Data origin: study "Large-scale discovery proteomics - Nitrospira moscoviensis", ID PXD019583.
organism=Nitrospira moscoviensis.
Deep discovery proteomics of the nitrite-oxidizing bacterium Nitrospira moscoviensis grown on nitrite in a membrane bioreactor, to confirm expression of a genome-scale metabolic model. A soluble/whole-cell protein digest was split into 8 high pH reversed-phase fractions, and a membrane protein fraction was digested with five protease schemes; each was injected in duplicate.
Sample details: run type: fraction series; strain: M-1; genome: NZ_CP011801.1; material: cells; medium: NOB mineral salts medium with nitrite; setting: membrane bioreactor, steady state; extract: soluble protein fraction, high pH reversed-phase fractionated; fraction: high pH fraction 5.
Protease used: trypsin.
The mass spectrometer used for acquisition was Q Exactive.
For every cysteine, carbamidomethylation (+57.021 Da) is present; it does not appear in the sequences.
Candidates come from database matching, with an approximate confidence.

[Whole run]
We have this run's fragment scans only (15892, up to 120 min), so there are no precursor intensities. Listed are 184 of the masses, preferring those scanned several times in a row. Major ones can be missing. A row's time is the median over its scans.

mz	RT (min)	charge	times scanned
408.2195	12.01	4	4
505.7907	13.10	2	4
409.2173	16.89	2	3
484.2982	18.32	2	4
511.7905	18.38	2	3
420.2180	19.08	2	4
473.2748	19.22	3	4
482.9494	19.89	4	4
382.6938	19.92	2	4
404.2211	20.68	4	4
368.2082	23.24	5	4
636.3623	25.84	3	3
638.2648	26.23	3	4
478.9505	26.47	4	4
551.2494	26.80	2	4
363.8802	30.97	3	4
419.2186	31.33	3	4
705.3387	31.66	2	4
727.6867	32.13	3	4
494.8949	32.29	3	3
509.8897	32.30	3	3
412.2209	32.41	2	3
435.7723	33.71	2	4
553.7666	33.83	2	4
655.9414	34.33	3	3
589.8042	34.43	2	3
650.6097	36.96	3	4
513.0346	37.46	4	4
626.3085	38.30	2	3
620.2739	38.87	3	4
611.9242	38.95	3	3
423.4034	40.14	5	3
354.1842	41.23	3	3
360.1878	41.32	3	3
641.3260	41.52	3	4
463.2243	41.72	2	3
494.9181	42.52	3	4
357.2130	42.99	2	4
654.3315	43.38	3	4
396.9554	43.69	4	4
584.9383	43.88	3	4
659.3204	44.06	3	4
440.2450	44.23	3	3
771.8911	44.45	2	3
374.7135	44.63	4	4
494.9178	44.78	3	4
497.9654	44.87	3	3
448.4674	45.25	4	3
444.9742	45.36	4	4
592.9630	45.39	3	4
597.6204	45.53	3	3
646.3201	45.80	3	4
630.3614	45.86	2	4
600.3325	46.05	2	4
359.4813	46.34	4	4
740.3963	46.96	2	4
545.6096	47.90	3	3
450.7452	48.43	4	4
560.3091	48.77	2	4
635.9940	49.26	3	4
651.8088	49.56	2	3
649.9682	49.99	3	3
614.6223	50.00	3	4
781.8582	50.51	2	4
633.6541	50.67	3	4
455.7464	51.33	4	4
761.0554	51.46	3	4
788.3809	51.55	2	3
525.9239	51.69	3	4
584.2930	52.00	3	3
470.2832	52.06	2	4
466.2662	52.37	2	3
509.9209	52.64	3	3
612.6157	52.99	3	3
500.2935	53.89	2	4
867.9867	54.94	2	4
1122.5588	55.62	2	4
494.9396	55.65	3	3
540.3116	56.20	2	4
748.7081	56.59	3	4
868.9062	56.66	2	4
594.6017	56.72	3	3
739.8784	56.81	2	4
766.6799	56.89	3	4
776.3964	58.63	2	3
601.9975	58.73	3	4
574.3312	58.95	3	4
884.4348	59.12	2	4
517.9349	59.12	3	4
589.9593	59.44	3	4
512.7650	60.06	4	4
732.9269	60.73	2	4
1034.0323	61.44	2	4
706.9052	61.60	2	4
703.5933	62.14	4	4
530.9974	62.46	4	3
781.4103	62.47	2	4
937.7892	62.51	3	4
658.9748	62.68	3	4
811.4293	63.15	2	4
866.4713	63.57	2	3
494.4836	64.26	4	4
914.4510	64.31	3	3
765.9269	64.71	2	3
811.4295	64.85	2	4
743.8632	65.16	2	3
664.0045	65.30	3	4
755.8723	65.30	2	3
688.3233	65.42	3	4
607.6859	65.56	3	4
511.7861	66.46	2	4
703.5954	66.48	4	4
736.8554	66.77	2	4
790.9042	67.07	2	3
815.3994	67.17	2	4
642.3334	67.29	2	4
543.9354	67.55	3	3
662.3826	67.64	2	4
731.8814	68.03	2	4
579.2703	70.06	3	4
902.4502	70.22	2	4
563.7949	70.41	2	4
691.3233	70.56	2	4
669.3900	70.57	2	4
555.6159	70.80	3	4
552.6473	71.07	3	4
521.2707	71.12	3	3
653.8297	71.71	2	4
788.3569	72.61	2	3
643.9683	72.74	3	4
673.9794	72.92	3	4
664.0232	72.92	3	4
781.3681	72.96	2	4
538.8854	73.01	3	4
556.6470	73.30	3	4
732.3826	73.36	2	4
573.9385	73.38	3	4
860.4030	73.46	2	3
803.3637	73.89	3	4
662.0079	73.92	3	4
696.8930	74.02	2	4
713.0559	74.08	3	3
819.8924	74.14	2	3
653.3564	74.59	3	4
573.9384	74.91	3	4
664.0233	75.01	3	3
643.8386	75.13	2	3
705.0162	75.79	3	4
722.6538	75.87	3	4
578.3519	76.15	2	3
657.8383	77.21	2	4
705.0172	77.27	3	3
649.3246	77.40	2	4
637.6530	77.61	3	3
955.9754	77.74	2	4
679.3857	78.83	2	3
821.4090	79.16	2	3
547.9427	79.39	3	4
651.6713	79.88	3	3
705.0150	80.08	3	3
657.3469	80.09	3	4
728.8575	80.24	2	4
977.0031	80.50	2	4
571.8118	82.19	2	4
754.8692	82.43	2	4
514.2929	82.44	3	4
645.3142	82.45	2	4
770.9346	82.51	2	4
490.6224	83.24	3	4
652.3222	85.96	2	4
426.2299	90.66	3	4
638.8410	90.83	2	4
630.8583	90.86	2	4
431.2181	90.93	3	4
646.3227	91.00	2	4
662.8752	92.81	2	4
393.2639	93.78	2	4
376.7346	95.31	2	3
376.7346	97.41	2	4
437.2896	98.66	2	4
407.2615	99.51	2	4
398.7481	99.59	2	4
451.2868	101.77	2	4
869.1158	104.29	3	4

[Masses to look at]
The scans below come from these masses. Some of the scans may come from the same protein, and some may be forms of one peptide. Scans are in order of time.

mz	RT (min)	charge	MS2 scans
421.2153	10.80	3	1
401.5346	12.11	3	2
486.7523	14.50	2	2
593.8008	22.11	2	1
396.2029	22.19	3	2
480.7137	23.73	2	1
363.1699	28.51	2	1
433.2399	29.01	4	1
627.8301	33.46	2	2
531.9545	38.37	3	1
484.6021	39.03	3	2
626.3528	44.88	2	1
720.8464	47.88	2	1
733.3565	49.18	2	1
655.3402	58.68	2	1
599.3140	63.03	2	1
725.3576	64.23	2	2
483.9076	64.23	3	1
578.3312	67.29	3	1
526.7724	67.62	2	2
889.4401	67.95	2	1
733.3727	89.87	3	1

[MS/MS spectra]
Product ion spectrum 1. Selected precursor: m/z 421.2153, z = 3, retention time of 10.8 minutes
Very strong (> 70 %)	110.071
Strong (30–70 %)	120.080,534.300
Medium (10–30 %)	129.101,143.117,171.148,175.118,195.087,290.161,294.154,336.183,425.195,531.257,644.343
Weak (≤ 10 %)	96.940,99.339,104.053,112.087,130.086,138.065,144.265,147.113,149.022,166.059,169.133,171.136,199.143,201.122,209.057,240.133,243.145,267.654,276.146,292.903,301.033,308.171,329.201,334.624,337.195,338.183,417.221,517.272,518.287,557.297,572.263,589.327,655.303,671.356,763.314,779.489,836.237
Peak assignments: 104.05 is Imm-M; 110.07 is Imm-H; 120.08 is Imm-F; 129.10 is y1-18; 130.09 is y1-17; 147.11 is y1; 195.09 is b2; 243.15 is internal NK; 276.15 is b3-18; 294.15 is b3; 425.20 is b4; 518.29 is y4; 572.26 is b5; 589.33 is y5; 655.30 is b6-18
Best hit: HGVMFTANKEK, probability 0.99

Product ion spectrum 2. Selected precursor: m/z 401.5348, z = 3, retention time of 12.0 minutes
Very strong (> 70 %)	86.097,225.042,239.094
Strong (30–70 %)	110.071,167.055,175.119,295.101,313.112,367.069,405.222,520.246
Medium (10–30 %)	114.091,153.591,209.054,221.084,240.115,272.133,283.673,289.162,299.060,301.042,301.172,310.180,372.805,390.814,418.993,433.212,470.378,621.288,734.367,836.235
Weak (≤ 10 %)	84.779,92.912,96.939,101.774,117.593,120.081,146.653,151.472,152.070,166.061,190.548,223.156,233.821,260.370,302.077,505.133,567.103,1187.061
Peak assignments: 86.10 is Imm-L/I; 110.07 is Imm-H; 175.12 is y1; 272.13 is y2-17; 289.16 is y2; 405.22 is b4-64; 433.21 is y4; 520.25 is y5; 621.29 is y6; 734.37 is y7
Best hit: M(+15.99)AIHLTSGSNR, probability 0.99

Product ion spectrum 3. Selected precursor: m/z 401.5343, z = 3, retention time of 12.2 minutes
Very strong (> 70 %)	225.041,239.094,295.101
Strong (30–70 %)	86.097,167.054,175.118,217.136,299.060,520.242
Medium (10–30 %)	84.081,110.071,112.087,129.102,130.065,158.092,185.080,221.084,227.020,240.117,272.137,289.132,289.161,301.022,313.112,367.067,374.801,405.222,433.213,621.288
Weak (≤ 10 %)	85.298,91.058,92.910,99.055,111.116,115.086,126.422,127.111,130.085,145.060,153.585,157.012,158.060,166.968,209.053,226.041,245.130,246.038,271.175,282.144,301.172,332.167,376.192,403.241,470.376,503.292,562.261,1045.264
Same precursor as scan 2 and at about the same time. The peaks in common include scan 2's y1, y2, y4, y5 and y6.
Peak assignments: 86.10 is Imm-L/I; 110.07 is Imm-H; 112.09 is Imm-R-17; 158.09 is y1-17; 175.12 is y1; 272.14 is y2-17; 289.16 is y2; 332.17 is b3; 376.19 is y3; 405.22 is b4-64; 433.21 is y4; 520.24 is y5; 621.29 is y6
Best hit: M(+15.99)AIHLTSGSNR, probability 0.99

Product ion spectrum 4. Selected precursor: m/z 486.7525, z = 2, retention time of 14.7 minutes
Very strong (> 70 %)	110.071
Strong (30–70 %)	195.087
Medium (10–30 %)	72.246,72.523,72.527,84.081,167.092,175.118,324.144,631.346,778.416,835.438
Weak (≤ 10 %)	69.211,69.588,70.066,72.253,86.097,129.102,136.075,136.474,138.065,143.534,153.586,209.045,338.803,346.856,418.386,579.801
Peak assignments: 110.07 is Imm-H; 167.09 is a2; 175.12 is y1; 195.09 is b2; 324.14 is b3-18; 631.35 is y6; 778.42 is y7; 835.44 is y8
Best hit: HGFSVAQAR, probability 0.99

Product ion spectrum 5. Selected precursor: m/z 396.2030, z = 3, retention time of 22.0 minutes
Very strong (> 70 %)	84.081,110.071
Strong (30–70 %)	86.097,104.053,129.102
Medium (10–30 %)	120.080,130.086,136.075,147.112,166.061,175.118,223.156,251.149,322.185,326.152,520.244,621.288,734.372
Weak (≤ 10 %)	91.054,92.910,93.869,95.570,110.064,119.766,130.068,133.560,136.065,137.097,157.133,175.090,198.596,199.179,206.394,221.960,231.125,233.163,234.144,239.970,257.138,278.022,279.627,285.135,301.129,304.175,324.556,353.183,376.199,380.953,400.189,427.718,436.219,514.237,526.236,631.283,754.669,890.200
Compared with scan 3, this peptide measures about 15.99 Da lighter. The peaks in common include that scan's y1, y5 and y6.
Peak assignments: 86.10 is Imm-L/I; 104.05 is Imm-M; 110.07 is Imm-H; 175.09 is a2; 175.12 is y1; 322.19 is internal AIH; 436.22 is y8^2; 520.24 is y5; 621.29 is y6; 734.37 is y7
Best hit: MAIHLTSGSNR, probability 0.99

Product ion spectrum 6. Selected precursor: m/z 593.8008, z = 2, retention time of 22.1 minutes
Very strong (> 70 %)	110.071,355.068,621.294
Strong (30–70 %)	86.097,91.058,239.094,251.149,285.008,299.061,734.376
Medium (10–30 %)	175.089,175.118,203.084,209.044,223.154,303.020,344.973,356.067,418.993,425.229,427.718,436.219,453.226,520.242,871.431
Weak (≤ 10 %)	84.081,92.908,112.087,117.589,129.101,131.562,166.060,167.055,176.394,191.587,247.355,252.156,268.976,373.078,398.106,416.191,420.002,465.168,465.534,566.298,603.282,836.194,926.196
Same neutral mass as scan 5, at another charge and at about the same time. Shared peaks include that scan's y1, y5, y6, y7 and y8^2.
Peak assignments: 86.10 is Imm-L/I; 110.07 is Imm-H; 112.09 is Imm-R-17; 175.09 is a2; 175.12 is y1; 203.08 is b2; 223.15 is internal IH-28; 251.15 is internal IH; 416.19 is y4-17; 425.23 is a4; 436.22 is y8^2; 453.23 is b4; 520.24 is y5; 603.28 is y6-18; 621.29 is y6; 734.38 is y7; 871.43 is y8
Best hit: MAIHLTSGSNR, probability 0.99

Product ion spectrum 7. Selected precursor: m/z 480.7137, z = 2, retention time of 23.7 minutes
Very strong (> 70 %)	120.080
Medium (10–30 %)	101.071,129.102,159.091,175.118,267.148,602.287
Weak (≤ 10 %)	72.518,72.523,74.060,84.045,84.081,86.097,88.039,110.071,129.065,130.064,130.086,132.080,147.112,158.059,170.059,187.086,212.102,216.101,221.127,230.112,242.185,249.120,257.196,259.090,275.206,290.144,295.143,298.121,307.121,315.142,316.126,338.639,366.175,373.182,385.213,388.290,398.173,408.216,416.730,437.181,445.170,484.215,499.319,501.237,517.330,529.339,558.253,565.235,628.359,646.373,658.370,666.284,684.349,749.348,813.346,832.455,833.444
Peak assignments: 74.06 is Imm-T; 84.05 is Imm-Q-17; 88.04 is Imm-D; 101.07 is Imm-Q; 120.08 is Imm-F; 175.12 is y1; 212.10 is internal TQ-18; 221.13 is internal FT-28; 230.11 is internal TQ; 249.12 is internal FT; 267.15 is a2; 290.14 is y2; 295.14 is b2; 373.18 is y3-64; 398.17 is y6-18^2; 437.18 is y3; 501.24 is y4-64; 565.24 is y4; 602.29 is y5-64; 666.28 is y5; 813.35 is y6
Best hit: FFTQM(+15.99)DR, probability 0.99
Probable second peptide in the scan: GAWEELKK/2 at m/z 480.76, with 129.07 is b2; 147.11 is y1; 275.21 is y2; 315.14 is b3; 388.29 is y3; 517.33 is y4; 646.37 is y5; 832.46 is y6

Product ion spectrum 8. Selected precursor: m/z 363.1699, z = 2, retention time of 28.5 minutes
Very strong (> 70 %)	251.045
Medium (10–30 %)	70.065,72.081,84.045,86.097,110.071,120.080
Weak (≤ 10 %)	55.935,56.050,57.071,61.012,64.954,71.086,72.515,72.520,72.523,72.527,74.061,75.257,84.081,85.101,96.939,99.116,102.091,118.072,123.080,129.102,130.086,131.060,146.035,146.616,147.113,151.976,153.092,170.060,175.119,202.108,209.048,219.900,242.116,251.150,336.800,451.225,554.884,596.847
Peak assignments: -
Best hit: not identified

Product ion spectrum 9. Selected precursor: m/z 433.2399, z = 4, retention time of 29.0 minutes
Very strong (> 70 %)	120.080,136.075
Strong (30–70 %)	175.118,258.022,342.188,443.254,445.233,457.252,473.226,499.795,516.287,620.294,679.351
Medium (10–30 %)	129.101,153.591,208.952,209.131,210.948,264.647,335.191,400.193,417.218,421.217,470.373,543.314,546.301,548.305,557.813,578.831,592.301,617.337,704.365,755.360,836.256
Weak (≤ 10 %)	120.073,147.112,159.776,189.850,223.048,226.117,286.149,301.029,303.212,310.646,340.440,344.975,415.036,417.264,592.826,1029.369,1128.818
Peak assignments: 120.08 is Imm-F; 175.12 is y1; 209.13 is y3^2; 264.65 is y4-18^2; 286.15 is b2; 303.21 is y2; 335.19 is b6^2; 400.19 is b4; 457.25 is b8^2; 546.30 is y4; 548.31 is b10-18^2; 592.83 is b11^2; 617.34 is y5; 704.37 is y6
Best hit: REGGLRPFISAENKR, probability 0.99
Probable second peptide in the scan: RANMFYVNQR/3 at m/z 433.55, with 342.19 is b3; 417.22 is y3; 473.23 is b4; 516.29 is y4; 620.29 is b5; 679.35 is y5

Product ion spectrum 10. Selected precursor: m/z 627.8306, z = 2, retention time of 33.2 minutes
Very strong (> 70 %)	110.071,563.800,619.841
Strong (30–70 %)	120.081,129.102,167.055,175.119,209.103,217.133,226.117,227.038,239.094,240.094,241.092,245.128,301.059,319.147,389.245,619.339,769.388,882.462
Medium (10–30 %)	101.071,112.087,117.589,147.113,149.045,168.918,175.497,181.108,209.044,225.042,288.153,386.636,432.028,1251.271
Peak assignments: 101.07 is a2; 110.07 is Imm-H; 112.09 is Imm-R-17; 120.08 is Imm-F; 175.12 is y1; 226.12 is b3; 389.25 is y3; 563.80 is y9^2; 769.39 is y6; 882.46 is y7
Best hit: GAPFINHETLR, probability 0.99

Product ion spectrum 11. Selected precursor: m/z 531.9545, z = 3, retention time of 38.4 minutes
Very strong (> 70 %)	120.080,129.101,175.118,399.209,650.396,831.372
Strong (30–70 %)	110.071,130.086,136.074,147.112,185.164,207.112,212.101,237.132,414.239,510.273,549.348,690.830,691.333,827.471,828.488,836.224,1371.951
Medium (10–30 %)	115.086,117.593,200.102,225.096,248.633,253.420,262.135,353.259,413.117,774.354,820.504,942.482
Peak assignments: 120.08 is Imm-F; 136.07 is Imm-Y; 175.12 is y1; 248.63 is b5^2; 399.21 is b4; 549.35 is y4; 650.40 is y5; 774.35 is b7; 820.50 is y7; 831.37 is b8
Best hit: RGQGPYDGLTFVKR, probability 0.99

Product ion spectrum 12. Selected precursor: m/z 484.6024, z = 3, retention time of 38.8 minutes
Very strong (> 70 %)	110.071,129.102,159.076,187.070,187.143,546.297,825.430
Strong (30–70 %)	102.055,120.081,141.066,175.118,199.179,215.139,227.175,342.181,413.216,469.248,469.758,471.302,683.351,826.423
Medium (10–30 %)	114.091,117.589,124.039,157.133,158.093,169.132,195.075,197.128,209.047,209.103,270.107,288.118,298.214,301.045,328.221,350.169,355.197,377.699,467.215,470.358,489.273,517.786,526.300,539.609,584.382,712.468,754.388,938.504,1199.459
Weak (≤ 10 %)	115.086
Peak assignments: 102.06 is Imm-E; 110.07 is Imm-H; 158.09 is y1-17; 159.08 is a2; 175.12 is y1; 187.07 is b2; 187.14 is internal TI-28; 197.13 is internal TI-18; 199.18 is internal IL-28; 209.10 is internal AH; 215.14 is internal TI; 227.18 is internal IL; 270.11 is b3-18; 288.12 is b3; 328.22 is internal TIL; 342.18 is y6^2; 377.70 is y7^2; 413.22 is y8^2; 469.76 is y9^2; 489.27 is y4; 517.79 is y10-17^2; 526.30 is y10^2; 546.30 is y5; 683.35 is y6; 754.39 is y7; 825.43 is y8; 938.50 is y9
Best hit: GETILIAAHGNSLR, probability 0.99

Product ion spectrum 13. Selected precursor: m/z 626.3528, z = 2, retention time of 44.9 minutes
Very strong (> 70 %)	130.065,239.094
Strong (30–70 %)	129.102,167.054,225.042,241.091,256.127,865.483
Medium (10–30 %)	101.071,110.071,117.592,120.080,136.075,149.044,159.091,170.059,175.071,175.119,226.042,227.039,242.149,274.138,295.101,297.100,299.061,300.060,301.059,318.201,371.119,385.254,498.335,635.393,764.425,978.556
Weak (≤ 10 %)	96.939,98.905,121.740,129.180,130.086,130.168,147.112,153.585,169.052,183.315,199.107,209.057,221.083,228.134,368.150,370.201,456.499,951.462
Peak assignments: 110.07 is Imm-H; 175.07 is b2; 175.12 is y1; 256.13 is b3-18; 274.14 is b3; 318.20 is y5^2; 385.25 is y3; 498.34 is y4; 635.39 is y5; 764.43 is y6; 865.48 is y7; 978.56 is y8
Best hit: SSVLTEHLPIR, probability 0.99

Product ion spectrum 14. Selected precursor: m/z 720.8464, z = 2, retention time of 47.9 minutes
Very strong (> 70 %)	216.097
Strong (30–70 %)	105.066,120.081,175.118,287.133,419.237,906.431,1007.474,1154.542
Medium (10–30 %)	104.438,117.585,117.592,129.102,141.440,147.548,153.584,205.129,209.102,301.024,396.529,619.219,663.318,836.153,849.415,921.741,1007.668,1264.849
Peak assignments: 120.08 is Imm-F; 175.12 is y1; 216.10 is b2; 287.13 is b3; 663.32 is y6; 849.42 is b9; 906.43 is y9; 1007.47 is y10; 1154.54 is y11
Best hit: SQAFTGSVAQAMSR, probability 0.99

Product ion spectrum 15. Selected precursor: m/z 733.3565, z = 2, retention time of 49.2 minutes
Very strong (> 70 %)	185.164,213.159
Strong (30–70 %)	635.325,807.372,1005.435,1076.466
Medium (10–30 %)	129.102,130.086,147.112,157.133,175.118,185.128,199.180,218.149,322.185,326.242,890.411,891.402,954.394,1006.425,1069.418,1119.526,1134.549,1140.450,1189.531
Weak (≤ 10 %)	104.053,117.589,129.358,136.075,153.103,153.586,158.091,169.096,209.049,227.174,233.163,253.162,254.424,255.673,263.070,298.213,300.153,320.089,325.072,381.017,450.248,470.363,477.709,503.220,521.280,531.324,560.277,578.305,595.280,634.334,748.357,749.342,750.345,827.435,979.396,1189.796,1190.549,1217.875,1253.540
Peak assignments: 104.05 is Imm-M; 157.13 is internal LA-28; 158.09 is y1-17; 175.12 is y1; 185.13 is internal LA; 185.16 is a2; 199.18 is internal LL-28; 213.16 is b2; 227.17 is internal LL; 263.07 is internal DM(+15.99); 298.21 is internal LLA; 300.15 is internal LAD; 320.09 is internal DM(+15.99)G; 322.19 is y2; 326.24 is b3; 450.25 is y3; 477.71 is y9^2; 521.28 is y4; 578.31 is y5; 635.33 is y6; 750.35 is y7; 807.37 is y8; 890.41 is y9-64; 954.39 is y9; 1005.44 is y10-64; 1069.42 is y10; 1076.47 is y11-64; 1253.54 is y12
Best hit: VLLADM(+15.99)GDGGAQFR, probability 0.99

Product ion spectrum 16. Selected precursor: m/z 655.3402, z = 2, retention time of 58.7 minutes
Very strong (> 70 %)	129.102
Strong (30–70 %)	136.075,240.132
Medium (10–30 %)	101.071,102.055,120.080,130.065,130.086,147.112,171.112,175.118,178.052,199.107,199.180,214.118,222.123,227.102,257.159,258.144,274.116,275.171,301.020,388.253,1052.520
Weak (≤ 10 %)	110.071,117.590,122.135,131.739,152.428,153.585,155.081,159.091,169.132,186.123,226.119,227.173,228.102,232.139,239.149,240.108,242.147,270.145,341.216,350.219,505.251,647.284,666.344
Peak assignments: 101.07 is Imm-Q; 102.06 is a1; 129.10 is y1-18; 130.09 is y1-17; 136.08 is Imm-Y; 147.11 is y1; 159.09 is Imm-W; 240.13 is b2-18; 257.16 is y2-18; 258.14 is b2; 275.17 is y2; 388.25 is y3; 666.34 is y5
Best hit: EKSWIDYIQK, probability 0.99

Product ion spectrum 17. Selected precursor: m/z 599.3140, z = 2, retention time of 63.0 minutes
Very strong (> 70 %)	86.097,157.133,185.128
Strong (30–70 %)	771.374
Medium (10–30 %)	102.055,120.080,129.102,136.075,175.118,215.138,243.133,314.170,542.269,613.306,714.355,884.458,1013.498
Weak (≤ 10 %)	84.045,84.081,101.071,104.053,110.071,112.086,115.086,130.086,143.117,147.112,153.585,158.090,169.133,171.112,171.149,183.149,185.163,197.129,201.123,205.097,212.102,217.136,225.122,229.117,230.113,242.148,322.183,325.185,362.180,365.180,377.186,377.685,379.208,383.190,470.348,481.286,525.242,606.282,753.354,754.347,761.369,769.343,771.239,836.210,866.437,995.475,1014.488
Peak assignments: 84.05 is Imm-E-18; 86.10 is Imm-L/I; 102.06 is Imm-E; 112.09 is Imm-R-17; 120.08 is Imm-F; 136.08 is Imm-Y; 143.12 is internal LG-28; 157.13 is a2; 158.09 is y1-17; 171.11 is internal LG; 175.12 is y1; 185.13 is b2; 205.10 is internal GF; 212.10 is internal GTA-18; 215.14 is internal LE-28; 225.12 is internal LE-18; 230.11 is internal GTA; 243.13 is internal LE; 314.17 is b3; 322.18 is y2; 362.18 is y3-17; 377.19 is y7-18^2; 379.21 is y3; 525.24 is y4-17; 542.27 is y4; 613.31 is y5; 714.36 is y6; 754.35 is y7-17; 771.37 is y7; 884.46 is y8; 1013.50 is y9
Best hit: ALELGTAYGFR, probability 0.99

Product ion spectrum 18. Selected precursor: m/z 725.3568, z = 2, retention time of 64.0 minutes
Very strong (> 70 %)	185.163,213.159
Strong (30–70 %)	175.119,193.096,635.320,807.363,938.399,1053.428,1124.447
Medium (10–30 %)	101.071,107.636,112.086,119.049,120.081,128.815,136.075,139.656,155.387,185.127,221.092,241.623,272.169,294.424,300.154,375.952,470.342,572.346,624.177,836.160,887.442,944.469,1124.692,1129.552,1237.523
Compared with scan 15, the neutral mass is about 16.00 Da lighter. Shared peaks include that scan's b2, y1, y6 and y8. Moved by the same mass: that scan's y9 to 938.40, y10 to 1053.43.
Peak assignments: 101.07 is Imm-Q; 112.09 is Imm-R-17; 120.08 is Imm-F; 175.12 is y1; 185.13 is internal LA; 185.16 is a2; 213.16 is b2; 300.15 is internal LAD; 635.32 is y6; 807.36 is y8; 938.40 is y9; 1053.43 is y10; 1124.45 is y11
Best hit: VLLADMGDGGAQFR, probability 0.90

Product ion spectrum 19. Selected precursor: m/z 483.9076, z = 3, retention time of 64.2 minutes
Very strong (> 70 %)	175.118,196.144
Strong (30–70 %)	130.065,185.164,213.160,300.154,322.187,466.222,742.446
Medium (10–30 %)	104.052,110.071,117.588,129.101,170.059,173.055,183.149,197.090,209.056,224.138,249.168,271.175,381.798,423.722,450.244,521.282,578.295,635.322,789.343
Same neutral mass as scan 18, in a different charge state and at about the same time. Shared peaks include that scan's b2, y1 and y6.
Peak assignments: 104.05 is Imm-M; 175.12 is y1; 185.16 is a2; 213.16 is b2; 300.15 is internal LAD; 322.19 is y2; 450.24 is y3; 521.28 is y4; 578.30 is y5; 635.32 is y6
Best hit: VLLADMGDGGAQFR, probability 0.99

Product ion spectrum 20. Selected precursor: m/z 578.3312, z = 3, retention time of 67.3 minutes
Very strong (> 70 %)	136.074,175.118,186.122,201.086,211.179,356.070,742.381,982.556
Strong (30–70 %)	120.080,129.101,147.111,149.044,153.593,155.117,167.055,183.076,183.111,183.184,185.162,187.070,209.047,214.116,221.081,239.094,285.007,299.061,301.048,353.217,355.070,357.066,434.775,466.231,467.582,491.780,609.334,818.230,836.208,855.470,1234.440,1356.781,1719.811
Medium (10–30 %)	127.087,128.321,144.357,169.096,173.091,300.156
Peak assignments: -
Best hit: no confident match

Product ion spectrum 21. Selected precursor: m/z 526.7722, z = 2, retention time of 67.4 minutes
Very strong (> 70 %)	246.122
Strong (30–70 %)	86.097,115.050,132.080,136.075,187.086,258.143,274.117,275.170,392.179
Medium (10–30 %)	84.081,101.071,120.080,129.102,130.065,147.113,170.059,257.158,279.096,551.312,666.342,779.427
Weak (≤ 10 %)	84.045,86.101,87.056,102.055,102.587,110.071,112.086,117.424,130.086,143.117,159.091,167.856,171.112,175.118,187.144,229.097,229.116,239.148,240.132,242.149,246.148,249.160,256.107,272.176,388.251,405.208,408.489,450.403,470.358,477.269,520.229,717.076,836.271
Against scan 16, the neutral mass is about 257.14 Da lighter. Recurring here: that scan's y1, y2, y3 and y5.
Peak assignments: 84.05 is Imm-Q-17; 84.08 is Imm-K-17; 86.10 is Imm-L/I; 101.07 is Imm-Q; 129.10 is y1-18; 130.09 is y1-17; 136.08 is Imm-Y; 147.11 is y1; 159.09 is Imm-W; 229.12 is internal ID; 242.15 is internal IQ; 246.12 is a2; 256.11 is b2-18; 257.16 is y2-18; 258.14 is y2-17; 274.12 is b2; 275.17 is y2; 279.10 is internal DY; 388.25 is y3; 392.18 is internal IDY; 551.31 is y4; 666.34 is y5; 779.43 is y6
Best hit: SWIDYIQK, probability 0.99

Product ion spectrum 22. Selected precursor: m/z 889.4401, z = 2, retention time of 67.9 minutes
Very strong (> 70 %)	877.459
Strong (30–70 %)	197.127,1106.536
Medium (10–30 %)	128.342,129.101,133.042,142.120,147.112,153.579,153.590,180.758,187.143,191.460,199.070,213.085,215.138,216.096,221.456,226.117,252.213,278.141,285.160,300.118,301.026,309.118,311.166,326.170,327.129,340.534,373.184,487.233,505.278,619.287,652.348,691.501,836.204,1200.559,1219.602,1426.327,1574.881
Peak assignments: 129.10 is y1-18; 147.11 is y1; 187.14 is a2; 197.13 is b2-18; 213.09 is internal DP; 215.14 is b2; 216.10 is internal SQ; 226.12 is internal PQ; 326.17 is b3-18; 327.13 is internal NDP; 373.18 is internal PQF; 505.28 is y4; 652.35 is y5; 877.46 is y7; 1106.54 is y9; 1219.60 is y10
Best hit: LTESQLNDPQFNMLK, probability 0.99

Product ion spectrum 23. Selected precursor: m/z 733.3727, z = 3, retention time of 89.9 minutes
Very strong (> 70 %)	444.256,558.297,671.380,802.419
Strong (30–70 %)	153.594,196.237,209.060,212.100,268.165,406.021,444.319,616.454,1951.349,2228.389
Peak assignments: 212.10 is b3-18; 268.17 is internal PGI; 444.26 is y4; 558.30 is y5; 671.38 is y6; 802.42 is y7
Best hit: GATESPGILQVDDLMLNPATR, probability 0.60

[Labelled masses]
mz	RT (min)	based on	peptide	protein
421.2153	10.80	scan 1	HGVMFTANKEK	Putative octaheme cytochrome c (A0A0K2GA08)
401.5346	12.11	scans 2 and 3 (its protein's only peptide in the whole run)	M(+15.99)AIHLTSGSNR	HTH cro/C1-type domain-containing protein (A0A0K2GAA3) (rests on one peptide)
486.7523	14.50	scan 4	HGFSVAQAR	Putative octaheme cytochrome c (A0A0K2GA08)
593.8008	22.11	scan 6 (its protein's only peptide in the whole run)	MAIHLTSGSNR	HTH cro/C1-type domain-containing protein (A0A0K2GAA3) (rests on one peptide)
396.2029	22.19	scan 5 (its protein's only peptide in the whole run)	MAIHLTSGSNR	HTH cro/C1-type domain-containing protein (A0A0K2GAA3) (rests on one peptide)
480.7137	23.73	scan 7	FFTQM(+15.99)DR	Putative octaheme cytochrome c (A0A0K2GA08)
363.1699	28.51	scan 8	unassigned	-
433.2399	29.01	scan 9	REGGLRPFISAENKR	Putative octaheme cytochrome c (A0A0K2GA08)
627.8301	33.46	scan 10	GAPFINHETLR	nrdJ
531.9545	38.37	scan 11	RGQGPYDGLTFVKR	nrdJ
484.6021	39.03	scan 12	GETILIAAHGNSLR	gpmA
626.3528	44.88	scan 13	SSVLTEHLPIR	nrdJ
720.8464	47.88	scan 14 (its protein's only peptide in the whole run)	SQAFTGSVAQAMSR	Peptidase, M28 family (A0A0K2G6Q6) (rests on one peptide)
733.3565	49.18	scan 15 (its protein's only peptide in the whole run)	VLLADM(+15.99)GDGGAQFR	STAS domain-containing protein (A0A0K2G7B0) (rests on one peptide)
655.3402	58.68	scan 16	EKSWIDYIQK	Putative quinol-cytochrome c reductase, cytochrome b subunit (A0A0K2G9T1)
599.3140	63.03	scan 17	ALELGTAYGFR	nrdJ
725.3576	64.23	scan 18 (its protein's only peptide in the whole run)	VLLADMGDGGAQFR	STAS domain-containing protein (A0A0K2G7B0) (rests on one peptide)
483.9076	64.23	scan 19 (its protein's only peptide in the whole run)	VLLADMGDGGAQFR	STAS domain-containing protein (A0A0K2G7B0) (rests on one peptide)
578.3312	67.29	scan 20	unassigned	-
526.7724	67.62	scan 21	SWIDYIQK	Putative quinol-cytochrome c reductase, cytochrome b subunit (A0A0K2G9T1)
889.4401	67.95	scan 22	LTESQLNDPQFNMLK	nrdJ
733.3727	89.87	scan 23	GATESPGILQVDDLMLNPATR (uncertain)	cusR, if the peptide is right

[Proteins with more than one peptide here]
- Scans 1, 4, 7 and 9: 4 peptides of Putative octaheme cytochrome c (NITMOv2_1281, A0A0K2GA08). These scans cover residues 53-67, 216-224, 249-259 and 339-345 of its 474 residues.
- Scans 10, 11, 13, 17 and 22: 5 peptides of Vitamin B12-dependent ribonucleotide reductase (nrdJ, A0A0K2GCN6). These scans cover residues 10-23, 641-651, 729-739, 781-795 and 1094-1104 of its 1176 residues.
- Scans 16 and 21: 2 peptides of Putative quinol-cytochrome c reductase, cytochrome b subunit (NITMOv2_1280, A0A0K2G9T1). These scans cover residues 22-31 of its 348 residues.